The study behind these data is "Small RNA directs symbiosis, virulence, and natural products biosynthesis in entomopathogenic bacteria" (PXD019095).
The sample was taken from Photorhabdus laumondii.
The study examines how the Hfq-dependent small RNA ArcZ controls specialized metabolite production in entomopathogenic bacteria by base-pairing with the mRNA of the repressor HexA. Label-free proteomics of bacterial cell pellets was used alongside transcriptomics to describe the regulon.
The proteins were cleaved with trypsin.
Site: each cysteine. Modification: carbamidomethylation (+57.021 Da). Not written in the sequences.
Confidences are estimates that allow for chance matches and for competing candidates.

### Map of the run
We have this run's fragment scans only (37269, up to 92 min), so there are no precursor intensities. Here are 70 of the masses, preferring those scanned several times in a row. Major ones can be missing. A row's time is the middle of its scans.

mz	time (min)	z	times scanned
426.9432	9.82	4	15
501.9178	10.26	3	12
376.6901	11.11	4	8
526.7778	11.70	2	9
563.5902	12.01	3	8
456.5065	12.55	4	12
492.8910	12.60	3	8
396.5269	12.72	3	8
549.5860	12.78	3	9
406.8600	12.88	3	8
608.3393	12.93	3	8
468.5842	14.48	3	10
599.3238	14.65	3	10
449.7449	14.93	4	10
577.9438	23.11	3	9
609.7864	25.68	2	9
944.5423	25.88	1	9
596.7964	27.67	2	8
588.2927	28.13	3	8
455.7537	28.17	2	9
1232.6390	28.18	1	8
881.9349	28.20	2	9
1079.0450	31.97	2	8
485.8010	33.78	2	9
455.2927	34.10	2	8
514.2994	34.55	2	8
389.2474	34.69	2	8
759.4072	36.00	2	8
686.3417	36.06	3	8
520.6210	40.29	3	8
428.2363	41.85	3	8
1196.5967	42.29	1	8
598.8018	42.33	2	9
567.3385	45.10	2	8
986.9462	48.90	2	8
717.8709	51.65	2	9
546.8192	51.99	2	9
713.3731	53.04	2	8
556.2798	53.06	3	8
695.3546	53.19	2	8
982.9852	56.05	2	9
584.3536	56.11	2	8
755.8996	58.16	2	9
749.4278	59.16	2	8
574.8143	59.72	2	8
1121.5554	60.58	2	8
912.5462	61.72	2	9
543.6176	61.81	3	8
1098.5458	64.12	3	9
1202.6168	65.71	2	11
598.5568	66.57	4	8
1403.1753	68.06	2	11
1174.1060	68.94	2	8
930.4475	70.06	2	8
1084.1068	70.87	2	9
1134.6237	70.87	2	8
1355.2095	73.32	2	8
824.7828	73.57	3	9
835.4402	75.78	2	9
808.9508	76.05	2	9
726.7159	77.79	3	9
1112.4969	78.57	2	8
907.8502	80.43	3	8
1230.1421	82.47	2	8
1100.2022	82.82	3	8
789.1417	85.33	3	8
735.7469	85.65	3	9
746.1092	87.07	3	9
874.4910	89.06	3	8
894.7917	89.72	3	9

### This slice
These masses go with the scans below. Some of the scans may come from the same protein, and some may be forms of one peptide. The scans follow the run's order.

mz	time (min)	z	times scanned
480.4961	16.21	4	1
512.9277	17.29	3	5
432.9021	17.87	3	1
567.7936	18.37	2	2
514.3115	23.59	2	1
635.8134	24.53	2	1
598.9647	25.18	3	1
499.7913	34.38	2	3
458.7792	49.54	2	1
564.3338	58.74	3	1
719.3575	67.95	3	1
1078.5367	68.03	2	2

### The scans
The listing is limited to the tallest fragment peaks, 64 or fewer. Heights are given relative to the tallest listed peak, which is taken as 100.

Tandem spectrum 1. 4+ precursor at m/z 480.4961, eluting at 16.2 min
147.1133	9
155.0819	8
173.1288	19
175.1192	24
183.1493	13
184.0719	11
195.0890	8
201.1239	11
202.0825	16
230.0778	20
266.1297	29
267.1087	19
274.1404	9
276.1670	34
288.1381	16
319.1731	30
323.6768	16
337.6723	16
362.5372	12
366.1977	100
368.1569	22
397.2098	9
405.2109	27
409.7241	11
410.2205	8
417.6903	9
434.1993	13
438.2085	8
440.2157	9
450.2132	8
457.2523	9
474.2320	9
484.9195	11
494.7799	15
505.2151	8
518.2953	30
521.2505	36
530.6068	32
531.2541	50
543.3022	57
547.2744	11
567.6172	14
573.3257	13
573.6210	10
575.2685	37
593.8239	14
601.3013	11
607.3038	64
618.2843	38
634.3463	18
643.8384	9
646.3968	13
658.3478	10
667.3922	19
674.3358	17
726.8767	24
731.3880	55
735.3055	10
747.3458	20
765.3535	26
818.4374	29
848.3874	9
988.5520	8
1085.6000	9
Peptide: VTEHHETPGLGDKIETR - very strong, 99%
From: Ion-translocating oxidoreductase complex subunit G (rnfG, Q7N4F7)
Matched peaks:
173.1288: a2
175.1192: y1
201.1239: b2
276.1670: y2
362.5372: y10+++
368.1569: int TEH
405.2109: y3
409.7241: y7++
410.2205: y7++ 13C
417.6903: b7++
440.2157: int PGLGD
484.9195: y13+++
494.7799: y9++
505.2151: int TEHH
518.2953: y4
530.6068: y14+++
543.3022: y10++
573.6210: y15+++
593.8239: y11++
607.3038: y16+++
658.3478: y12++
726.8767: y13++
818.4374: y7
988.5520: y9
1085.6000: y10

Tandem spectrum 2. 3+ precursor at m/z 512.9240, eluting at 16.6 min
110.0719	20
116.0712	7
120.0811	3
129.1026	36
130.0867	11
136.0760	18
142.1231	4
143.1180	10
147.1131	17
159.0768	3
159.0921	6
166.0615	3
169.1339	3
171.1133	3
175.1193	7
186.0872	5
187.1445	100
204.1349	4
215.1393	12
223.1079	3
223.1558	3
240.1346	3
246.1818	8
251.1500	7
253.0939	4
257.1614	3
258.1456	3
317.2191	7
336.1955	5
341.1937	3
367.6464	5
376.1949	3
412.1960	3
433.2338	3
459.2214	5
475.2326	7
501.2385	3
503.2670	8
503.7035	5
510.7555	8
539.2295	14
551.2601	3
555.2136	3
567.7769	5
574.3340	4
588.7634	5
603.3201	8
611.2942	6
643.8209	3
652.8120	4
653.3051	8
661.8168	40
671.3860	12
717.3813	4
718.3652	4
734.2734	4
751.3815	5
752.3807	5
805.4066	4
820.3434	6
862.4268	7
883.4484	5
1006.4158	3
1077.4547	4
Peptide: TITSNHDQHWAVK - very strong, 99%
From: Ion-translocating oxidoreductase complex subunit G (rnfG, Q7N4F7)
Matched peaks:
110.0719: immonium H
129.1026: y1-H2O
130.0867: y1-NH3
143.1180: int AV-CO
147.1131: y1
159.0921: immonium W
171.1133: int AV
187.1445: a2
215.1393: b2
246.1818: y2
253.0939: int HD
317.2191: y3
376.1949: y6-NH3++
510.7555: y8++
567.7769: y9++
611.2942: y10++
652.8120: y11-H2O++
653.3051: y11-NH3++
661.8168: y11++
718.3652: y12++
883.4484: y7

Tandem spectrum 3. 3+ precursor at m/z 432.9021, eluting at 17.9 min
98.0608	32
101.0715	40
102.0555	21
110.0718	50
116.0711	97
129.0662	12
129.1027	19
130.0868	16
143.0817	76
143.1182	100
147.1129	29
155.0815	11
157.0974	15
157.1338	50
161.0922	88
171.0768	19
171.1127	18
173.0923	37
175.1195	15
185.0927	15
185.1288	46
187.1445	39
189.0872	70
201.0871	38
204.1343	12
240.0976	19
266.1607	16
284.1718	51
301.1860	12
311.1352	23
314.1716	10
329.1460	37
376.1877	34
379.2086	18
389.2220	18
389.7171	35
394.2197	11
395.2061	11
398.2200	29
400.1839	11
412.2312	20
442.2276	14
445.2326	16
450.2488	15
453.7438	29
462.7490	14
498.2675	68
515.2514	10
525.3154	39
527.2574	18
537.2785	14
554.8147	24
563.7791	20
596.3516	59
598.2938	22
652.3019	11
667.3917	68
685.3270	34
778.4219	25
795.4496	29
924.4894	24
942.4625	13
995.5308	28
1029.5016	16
Peptide: STIAEQAALQHK - very strong, 99%
From: Ion-translocating oxidoreductase complex subunit G (rnfG, Q7N4F7)
Matched peaks:
101.0715: immonium Q
102.0555: immonium E
110.0718: immonium H
129.1027: y1-H2O
130.0868: y1-NH3
143.0817: int AA
147.1129: y1
157.1338: int IA-CO
161.0922: a2
171.0768: b2-H2O
173.0923: int AE-CO
185.1288: int IA
189.0872: b2
201.0871: int AE
266.1607: y2-H2O
284.1718: y2
311.1352: int AEQ-H2O
314.1716: int IAE
329.1460: int AEQ
379.2086: int LQH
389.7171: y7-NH3++
394.2197: y3-H2O
395.2061: y3-NH3
400.1839: int AEQA
412.2312: y3
442.2276: int IAEQ
450.2488: int ALQH
453.7438: y8-H2O++
462.7490: y8++
498.2675: y9++
525.3154: y4
554.8147: y10++
596.3516: y5
667.3917: y6
778.4219: y7-NH3
795.4496: y7
924.4894: y8
995.5308: y9
Probable second peptide in the scan: GIPSGSISAEGHGK, charge 3, m/z 432.89; its peaks: b2 171.1127, y2 204.1343, y4 398.2200, y5 527.2574, y6 598.2938, y7 685.3270, y10 942.4625, y11 1029.5016

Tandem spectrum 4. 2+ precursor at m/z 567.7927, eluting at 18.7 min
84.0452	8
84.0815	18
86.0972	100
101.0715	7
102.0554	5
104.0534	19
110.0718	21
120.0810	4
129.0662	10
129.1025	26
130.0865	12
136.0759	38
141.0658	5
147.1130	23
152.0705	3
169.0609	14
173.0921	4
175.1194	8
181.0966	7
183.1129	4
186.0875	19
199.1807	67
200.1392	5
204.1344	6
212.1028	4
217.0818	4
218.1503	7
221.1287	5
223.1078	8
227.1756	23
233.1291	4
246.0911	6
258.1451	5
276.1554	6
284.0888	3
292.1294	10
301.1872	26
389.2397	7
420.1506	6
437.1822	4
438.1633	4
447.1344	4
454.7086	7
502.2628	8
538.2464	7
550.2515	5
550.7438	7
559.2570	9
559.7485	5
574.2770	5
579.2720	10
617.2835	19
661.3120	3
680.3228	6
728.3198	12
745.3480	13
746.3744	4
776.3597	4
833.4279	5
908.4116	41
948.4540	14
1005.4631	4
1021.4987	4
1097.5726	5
Peptide: LIYQDSNPGK - very strong, 99%
From: Winged helix-turn-helix transcriptional regulator (GPY51_21665, A0A6L9JUI1)
Matched peaks:
84.0452: immonium Q-NH3
84.0815: immonium K-NH3
86.0972: immonium L/I
101.0715: immonium Q
129.1025: y1-H2O
130.0865: y1-NH3
136.0759: immonium Y
147.1130: y1
199.1807: a2
204.1344: y2
212.1028: int NP
227.1756: b2
292.1294: int YQ
301.1872: y3
454.7086: y8++
502.2628: y5
617.2835: y6
728.3198: y7-NH3
745.3480: y7
908.4116: y8
1021.4987: y9

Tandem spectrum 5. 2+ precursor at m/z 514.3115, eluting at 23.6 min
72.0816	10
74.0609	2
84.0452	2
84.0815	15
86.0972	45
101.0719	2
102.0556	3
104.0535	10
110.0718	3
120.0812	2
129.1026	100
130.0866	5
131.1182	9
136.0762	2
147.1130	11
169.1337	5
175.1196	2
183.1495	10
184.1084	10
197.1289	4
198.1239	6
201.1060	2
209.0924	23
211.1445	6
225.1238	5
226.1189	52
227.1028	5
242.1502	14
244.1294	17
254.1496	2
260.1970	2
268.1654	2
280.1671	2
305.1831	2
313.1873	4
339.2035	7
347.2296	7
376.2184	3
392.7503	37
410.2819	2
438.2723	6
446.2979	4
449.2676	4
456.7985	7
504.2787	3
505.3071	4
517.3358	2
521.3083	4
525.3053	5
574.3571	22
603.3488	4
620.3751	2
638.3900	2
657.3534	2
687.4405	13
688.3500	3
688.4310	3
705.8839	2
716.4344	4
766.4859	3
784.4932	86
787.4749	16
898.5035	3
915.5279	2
Peptide: DKPLGAVSLK - very strong, 99%
From: Maltodextrin-binding protein (malE, A0A6L9JMS6)
Matched peaks:
72.0816: immonium V
84.0815: immonium K-NH3
86.0972: immonium L/I
129.1026: y1-H2O
130.0866: y1-NH3
147.1130: y1
183.1495: int PL-CO
211.1445: int PL
226.1189: b2-H2O
227.1028: b2-NH3
242.1502: int LGA
244.1294: b2
260.1970: y2
268.1654: int PLG
313.1873: a3
339.2035: int PLGA
347.2296: y3
392.7503: y8++
438.2723: int PLGAV
446.2979: y4
456.7985: y9++
505.3071: precursor-H2O++
517.3358: y5
525.3053: int PLGAVS
574.3571: y6
687.4405: y7
766.4859: y8-H2O
784.4932: y8

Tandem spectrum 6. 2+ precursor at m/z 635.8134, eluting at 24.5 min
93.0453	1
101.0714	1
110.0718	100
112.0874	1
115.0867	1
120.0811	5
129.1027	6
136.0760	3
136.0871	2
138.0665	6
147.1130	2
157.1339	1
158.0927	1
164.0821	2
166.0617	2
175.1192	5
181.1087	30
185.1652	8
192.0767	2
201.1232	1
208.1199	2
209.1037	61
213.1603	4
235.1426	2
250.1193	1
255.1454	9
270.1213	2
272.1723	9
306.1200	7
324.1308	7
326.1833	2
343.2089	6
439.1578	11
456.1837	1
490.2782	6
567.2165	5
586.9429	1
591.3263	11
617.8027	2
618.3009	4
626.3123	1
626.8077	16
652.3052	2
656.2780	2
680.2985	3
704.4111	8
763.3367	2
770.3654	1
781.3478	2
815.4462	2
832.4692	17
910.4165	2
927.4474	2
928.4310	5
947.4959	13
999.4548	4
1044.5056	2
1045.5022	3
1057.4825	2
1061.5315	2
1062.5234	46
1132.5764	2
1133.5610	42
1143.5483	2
Peptide: unidentified

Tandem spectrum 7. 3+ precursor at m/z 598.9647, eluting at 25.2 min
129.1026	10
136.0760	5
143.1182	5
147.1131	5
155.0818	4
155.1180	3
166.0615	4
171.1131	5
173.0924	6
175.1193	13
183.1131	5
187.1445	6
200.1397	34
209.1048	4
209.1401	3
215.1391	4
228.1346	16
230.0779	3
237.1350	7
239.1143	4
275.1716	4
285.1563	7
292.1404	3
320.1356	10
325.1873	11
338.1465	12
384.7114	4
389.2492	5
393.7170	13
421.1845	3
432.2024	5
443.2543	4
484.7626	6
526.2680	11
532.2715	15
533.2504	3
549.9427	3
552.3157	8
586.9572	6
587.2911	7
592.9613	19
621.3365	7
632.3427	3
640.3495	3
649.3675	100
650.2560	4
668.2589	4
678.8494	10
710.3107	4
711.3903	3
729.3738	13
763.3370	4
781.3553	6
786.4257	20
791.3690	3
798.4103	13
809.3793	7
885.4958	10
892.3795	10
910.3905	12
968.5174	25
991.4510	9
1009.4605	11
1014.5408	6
Peptide: not identified
Several fragments fit a peptide of similar m/z: NIGISAHIDAGK, charge 2, m/z 598.33; its peaks: y1 147.1131, b2 228.1346, y3 275.1716, b3 285.1563, y6 640.3495, y8 798.4103, y10 968.5174

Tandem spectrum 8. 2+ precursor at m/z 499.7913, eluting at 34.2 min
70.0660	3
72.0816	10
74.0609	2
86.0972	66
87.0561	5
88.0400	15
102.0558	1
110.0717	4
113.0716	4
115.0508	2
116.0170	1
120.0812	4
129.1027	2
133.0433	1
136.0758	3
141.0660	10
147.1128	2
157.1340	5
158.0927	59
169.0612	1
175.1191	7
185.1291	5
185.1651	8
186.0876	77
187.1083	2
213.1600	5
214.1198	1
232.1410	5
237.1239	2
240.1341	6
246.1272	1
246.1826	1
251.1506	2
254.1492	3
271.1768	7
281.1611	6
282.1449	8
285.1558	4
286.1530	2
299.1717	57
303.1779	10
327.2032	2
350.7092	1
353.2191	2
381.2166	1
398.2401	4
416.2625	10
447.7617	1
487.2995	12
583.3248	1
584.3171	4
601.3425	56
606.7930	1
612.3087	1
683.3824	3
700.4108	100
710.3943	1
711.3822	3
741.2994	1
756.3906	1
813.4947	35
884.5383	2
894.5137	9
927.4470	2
Peptide: NAIVNALAGR - very strong, 99%
From: Maltodextrin-binding protein (malE, A0A6L9JMS6)
Matched peaks:
72.0816: immonium V
86.0972: immonium L/I
87.0561: a1
157.1340: int AI-CO
158.0927: a2
169.0612: b2-NH3
175.1191: y1
185.1291: int AI
185.1651: int IV-CO
186.0876: b2
213.1600: int IV
214.1198: int VN
232.1410: y2
271.1768: a3
281.1611: b3-H2O
282.1449: b3-NH3
285.1558: int VNA
286.1530: y3-NH3
299.1717: b3
303.1779: y3
327.2032: int IVN
350.7092: y7++
381.2166: b4-NH3
398.2401: b4
416.2625: y4
487.2995: y5
583.3248: b6
584.3171: y6-NH3
601.3425: y6
683.3824: y7-NH3
700.4108: y7
813.4947: y8
884.5383: y9

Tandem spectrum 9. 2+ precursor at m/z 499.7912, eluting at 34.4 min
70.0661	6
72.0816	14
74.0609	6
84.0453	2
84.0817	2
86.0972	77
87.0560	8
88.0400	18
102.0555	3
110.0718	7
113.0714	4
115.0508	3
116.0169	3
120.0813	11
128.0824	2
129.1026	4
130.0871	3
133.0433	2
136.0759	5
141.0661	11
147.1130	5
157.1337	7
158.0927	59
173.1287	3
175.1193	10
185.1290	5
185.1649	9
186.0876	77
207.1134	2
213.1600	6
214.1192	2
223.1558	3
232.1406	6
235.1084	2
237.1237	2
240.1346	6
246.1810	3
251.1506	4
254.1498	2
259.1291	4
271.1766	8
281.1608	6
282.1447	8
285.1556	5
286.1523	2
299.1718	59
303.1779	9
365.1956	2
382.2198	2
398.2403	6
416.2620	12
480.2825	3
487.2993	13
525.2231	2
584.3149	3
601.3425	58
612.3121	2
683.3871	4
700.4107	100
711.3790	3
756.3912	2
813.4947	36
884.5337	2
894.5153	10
Same precursor as scan 8 and at about the same time. Recurring here: that scan's y2, y3, y4, y5, y6, y7, y8 and y9.
Peptide: NAIVNALAGR - very strong, 99%
From: Maltodextrin-binding protein (malE, A0A6L9JMS6)
Matched peaks:
72.0816: immonium V
86.0972: immonium L/I
87.0560: a1
157.1337: int AI-CO
158.0927: a2
175.1193: y1
185.1290: int AI
185.1649: int IV-CO
186.0876: b2
213.1600: int IV
214.1192: int VN
232.1406: y2
271.1766: a3
281.1608: b3-H2O
282.1447: b3-NH3
285.1556: int VNA
286.1523: y3-NH3
299.1718: b3
303.1779: y3
398.2403: b4
416.2620: y4
487.2993: y5
584.3149: y6-NH3
601.3425: y6
683.3871: y7-NH3
700.4107: y7
813.4947: y8
884.5337: y9

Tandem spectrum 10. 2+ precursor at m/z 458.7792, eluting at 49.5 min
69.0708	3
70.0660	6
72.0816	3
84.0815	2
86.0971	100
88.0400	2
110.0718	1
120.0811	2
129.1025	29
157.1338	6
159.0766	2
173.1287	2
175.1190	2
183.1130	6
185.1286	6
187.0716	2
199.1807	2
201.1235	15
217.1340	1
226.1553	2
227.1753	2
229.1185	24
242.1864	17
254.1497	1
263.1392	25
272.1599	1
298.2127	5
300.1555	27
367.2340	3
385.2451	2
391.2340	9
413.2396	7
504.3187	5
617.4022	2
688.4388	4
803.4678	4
Peptide: DIALMLIK - weak, 55%; else something unlisted - weak, 45%
From: Photorhabdus luminescens subsp. laumondii TTO1 complete genome segment 10/17 (plu2876, Q7N346), if the peptide is right
Matched peaks:
84.0815: immonium K-NH3
86.0971: immonium L/I
88.0400: a1
129.1025: y1-H2O
157.1338: int IA-CO
185.1286: int IA
199.1807: int LI-CO
201.1235: a2
227.1753: int LI
229.1185: b2
242.1864: y2-H2O
272.1599: a3
298.2127: int IAL
300.1555: b3
385.2451: a4
413.2396: b4
504.3187: y4
617.4022: y5
688.4388: y6

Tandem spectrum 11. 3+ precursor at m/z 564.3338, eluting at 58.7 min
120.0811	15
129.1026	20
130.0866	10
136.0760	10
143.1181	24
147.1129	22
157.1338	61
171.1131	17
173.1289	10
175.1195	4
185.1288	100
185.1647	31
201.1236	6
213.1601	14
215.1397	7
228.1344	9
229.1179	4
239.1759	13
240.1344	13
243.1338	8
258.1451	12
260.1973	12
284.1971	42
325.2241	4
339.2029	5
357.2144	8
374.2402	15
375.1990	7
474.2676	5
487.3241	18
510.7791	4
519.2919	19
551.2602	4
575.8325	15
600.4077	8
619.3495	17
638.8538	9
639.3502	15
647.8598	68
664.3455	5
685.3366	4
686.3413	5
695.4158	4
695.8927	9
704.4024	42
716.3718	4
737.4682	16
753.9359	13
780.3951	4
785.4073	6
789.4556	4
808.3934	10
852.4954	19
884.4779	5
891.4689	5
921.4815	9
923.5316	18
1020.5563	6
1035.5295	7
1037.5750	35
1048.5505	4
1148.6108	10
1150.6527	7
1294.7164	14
Peptide: LAVLGSINADHILNLK - very strong, 99%
From: Ribokinase (rbsK, A0A6L9JNK9)
Matched peaks:
129.1026: y1-H2O
130.0866: y1-NH3
143.1181: int AV-CO
147.1129: y1
157.1338: a2
171.1131: int AV
173.1289: int SI-CO
185.1288: b2
185.1647: int VL-CO
201.1236: int SI
213.1601: int VL
228.1344: int IN
240.1344: int LGS-H2O
258.1451: int LGS
260.1973: y2
284.1971: b3
357.2144: y3-NH3
374.2402: y3
487.3241: y4
510.7791: y9-NH3++
519.2919: y9++
575.8325: y10++
600.4077: y5
619.3495: y11++
638.8538: y12-H2O++
639.3502: y12-NH3++
647.8598: y12++
695.8927: y13-NH3++
704.4024: y13++
737.4682: y6
753.9359: y14++
789.4556: y15++
852.4954: y7
923.5316: y8
1020.5563: y9-NH3
1037.5750: y9
1150.6527: y10
1294.7164: y12

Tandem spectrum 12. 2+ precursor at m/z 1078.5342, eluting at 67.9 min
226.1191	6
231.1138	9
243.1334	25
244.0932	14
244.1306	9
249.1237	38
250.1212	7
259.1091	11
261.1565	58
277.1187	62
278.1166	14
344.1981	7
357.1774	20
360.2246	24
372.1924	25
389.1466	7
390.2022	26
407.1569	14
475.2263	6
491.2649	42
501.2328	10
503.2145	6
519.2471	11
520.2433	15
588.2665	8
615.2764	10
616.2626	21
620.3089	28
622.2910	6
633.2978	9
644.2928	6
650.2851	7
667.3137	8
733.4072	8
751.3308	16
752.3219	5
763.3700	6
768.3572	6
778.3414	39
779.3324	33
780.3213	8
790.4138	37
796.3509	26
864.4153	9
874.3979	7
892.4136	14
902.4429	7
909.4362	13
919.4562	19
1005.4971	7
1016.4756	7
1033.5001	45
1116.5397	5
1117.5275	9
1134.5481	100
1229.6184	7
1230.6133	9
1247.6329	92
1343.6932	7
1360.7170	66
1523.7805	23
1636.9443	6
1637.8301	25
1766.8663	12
Peptide: EFLENYLLTNEGLEMVNK - very strong, 99%
From: Maltodextrin-binding protein (malE, A0A6L9JMS6)
Matched peaks:
231.1138: int MV
243.1334: int LE
244.0932: int EN
244.1306: y2-NH3
249.1237: a2
250.1212: int NY-CO
259.1091: b2-H2O
261.1565: y2
277.1187: b2
278.1166: int NY
357.1774: int LEN
360.2246: y3
372.1924: b3-H2O
389.1466: int ENY-H2O
390.2022: b3
407.1569: int ENY
491.2649: y4
501.2328: b4-H2O
519.2471: b4
520.2433: int LENY
615.2764: b5-H2O
616.2626: b5-NH3
620.3089: y5
768.3572: a6
778.3414: b6-H2O
779.3324: b6-NH3
790.4138: y7
796.3509: b6
892.4136: b7-NH3
909.4362: b7
919.4562: y8
1005.4971: b8-NH3
1016.4756: y9-NH3
1033.5001: y9
1116.5397: y10-H2O
1117.5275: y10-NH3
1134.5481: y10
1229.6184: y11-H2O
1230.6133: y11-NH3
1247.6329: y11
1343.6932: y12-NH3
1360.7170: y12
1523.7805: y13
1637.8301: y14
1766.8663: y15

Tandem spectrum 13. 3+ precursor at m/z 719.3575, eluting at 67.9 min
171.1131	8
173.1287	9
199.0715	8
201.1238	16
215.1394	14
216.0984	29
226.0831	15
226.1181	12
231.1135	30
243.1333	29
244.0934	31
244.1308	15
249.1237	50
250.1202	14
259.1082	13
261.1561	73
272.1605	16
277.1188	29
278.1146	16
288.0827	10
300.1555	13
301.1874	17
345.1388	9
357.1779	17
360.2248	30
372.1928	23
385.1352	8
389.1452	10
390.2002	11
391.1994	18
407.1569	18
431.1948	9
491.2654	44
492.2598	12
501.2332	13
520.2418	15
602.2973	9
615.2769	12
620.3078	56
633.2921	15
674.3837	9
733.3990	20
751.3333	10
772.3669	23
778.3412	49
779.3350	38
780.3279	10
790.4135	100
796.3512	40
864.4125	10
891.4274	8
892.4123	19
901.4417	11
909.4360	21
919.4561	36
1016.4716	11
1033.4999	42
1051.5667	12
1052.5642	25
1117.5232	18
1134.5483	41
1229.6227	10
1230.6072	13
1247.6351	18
The same neutral mass as scan 12, at another charge and at about the same time. Recurring here: scan 12's y3, y4, y5, y7, y8, y9, y10 and y11.
Peptide: EFLENYLLTNEGLEMVNK - very strong, 99%
From: Maltodextrin-binding protein (malE, A0A6L9JMS6)
Matched peaks:
171.1131: int GL
215.1394: int LT
216.0984: int TN
226.0831: int EN-H2O
231.1135: int MV
243.1333: int LE
244.0934: int EN
244.1308: y2-NH3
249.1237: a2
250.1202: int NY-CO
259.1082: b2-H2O
261.1561: y2
277.1188: b2
278.1146: int NY
300.1555: int EGL
345.1388: int TNE
357.1779: int LEN
360.2248: y3
372.1928: b3-H2O
389.1452: int ENY-H2O
390.2002: b3
391.1994: int NYL
407.1569: int ENY
431.1948: int GLEM
491.2654: y4
501.2332: b4-H2O
520.2418: int LENY
602.2973: y5-H2O
615.2769: b5-H2O
620.3078: y5
633.2921: b5
733.3990: y6
778.3412: b6-H2O
779.3350: b6-H2O 13C
780.3279: b6-H2O 13C2
790.4135: y7
796.3512: b6
891.4274: b7-H2O
892.4123: b7-NH3
901.4417: y8-H2O
909.4360: b7
919.4561: y8
1016.4716: y9-NH3
1033.4999: y9
1117.5232: y10-NH3
1134.5483: y10
1229.6227: y11-H2O
1230.6072: y11-NH3
1247.6351: y11

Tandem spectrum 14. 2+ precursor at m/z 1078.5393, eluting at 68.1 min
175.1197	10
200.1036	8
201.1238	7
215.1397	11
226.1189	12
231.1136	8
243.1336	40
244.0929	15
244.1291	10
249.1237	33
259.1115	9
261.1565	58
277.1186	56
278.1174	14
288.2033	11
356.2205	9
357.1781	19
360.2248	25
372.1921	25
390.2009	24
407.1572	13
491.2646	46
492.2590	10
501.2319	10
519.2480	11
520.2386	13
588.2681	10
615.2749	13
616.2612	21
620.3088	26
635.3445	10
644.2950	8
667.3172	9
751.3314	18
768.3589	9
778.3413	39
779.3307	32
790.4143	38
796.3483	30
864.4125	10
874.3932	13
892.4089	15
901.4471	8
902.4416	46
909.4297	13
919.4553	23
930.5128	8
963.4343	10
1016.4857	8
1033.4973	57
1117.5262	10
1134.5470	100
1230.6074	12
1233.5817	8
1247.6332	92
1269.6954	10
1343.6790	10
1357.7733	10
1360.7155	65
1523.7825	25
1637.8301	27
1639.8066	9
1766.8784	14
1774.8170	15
The same precursor as scan 12 and at about the same time. Shared peaks include scan 12's y8, y9, y10, y11, y12, y13, y14 and y15.
Peptide: EFLENYLLTNEGLEMVNK - very strong, 99%
From: Maltodextrin-binding protein (malE, A0A6L9JMS6)
Matched peaks:
215.1397: int LT
231.1136: int MV
243.1336: int LE
244.0929: int EN
244.1291: y2-NH3
249.1237: a2
259.1115: b2-H2O
261.1565: y2
277.1186: b2
278.1174: int NY
357.1781: int LEN
360.2248: y3
372.1921: b3-H2O
390.2009: b3
407.1572: int ENY
491.2646: y4
501.2319: b4-H2O
519.2480: b4
520.2386: int LENY
615.2749: b5-H2O
616.2612: b5-NH3
620.3088: y5
768.3589: a6
778.3413: b6-H2O
779.3307: b6-NH3
790.4143: y7
796.3483: b6
892.4089: b7-NH3
901.4471: y8-H2O
909.4297: b7
919.4553: y8
1033.4973: y9
1117.5262: y10-NH3
1134.5470: y10
1230.6074: y11-NH3
1247.6332: y11
1343.6790: y12-NH3
1360.7155: y12
1523.7825: y13
1637.8301: y14
1766.8784: y15

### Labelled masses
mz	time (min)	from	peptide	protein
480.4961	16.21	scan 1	VTEHHETPGLGDKIETR	rnfG
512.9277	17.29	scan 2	TITSNHDQHWAVK	rnfG
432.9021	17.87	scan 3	STIAEQAALQHK	rnfG
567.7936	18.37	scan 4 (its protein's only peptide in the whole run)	LIYQDSNPGK	Winged helix-turn-helix transcriptional regulator (A0A6L9JUI1) (rests on one peptide)
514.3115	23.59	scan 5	DKPLGAVSLK	malE
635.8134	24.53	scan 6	unlabelled	-
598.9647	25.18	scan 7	unlabelled	-
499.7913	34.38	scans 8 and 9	NAIVNALAGR	malE
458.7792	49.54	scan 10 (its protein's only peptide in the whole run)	DIALMLIK (uncertain)	Photorhabdus luminescens subsp. laumondii TTO1 complete genome segment 10/17 (Q7N346), if the peptide is right (rests on one peptide)
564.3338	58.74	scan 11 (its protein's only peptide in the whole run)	LAVLGSINADHILNLK	rbsK (rests on one peptide)
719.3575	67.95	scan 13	EFLENYLLTNEGLEMVNK	malE
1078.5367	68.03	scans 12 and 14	EFLENYLLTNEGLEMVNK	malE

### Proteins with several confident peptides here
- Scans 1, 2 and 3: 3 peptides of Ion-translocating oxidoreductase complex subunit G (rnfG, Q7N4F7). These scans cover residues 32-43, 122-138 and 150-162 of its 209 residues.
- Scans 5, 8, 9, 12, 13 and 14: 3 peptides of Maltodextrin-binding protein (malE, A0A6L9JMS6). These scans cover residues 307-334 and 374-383 of its 399 residues.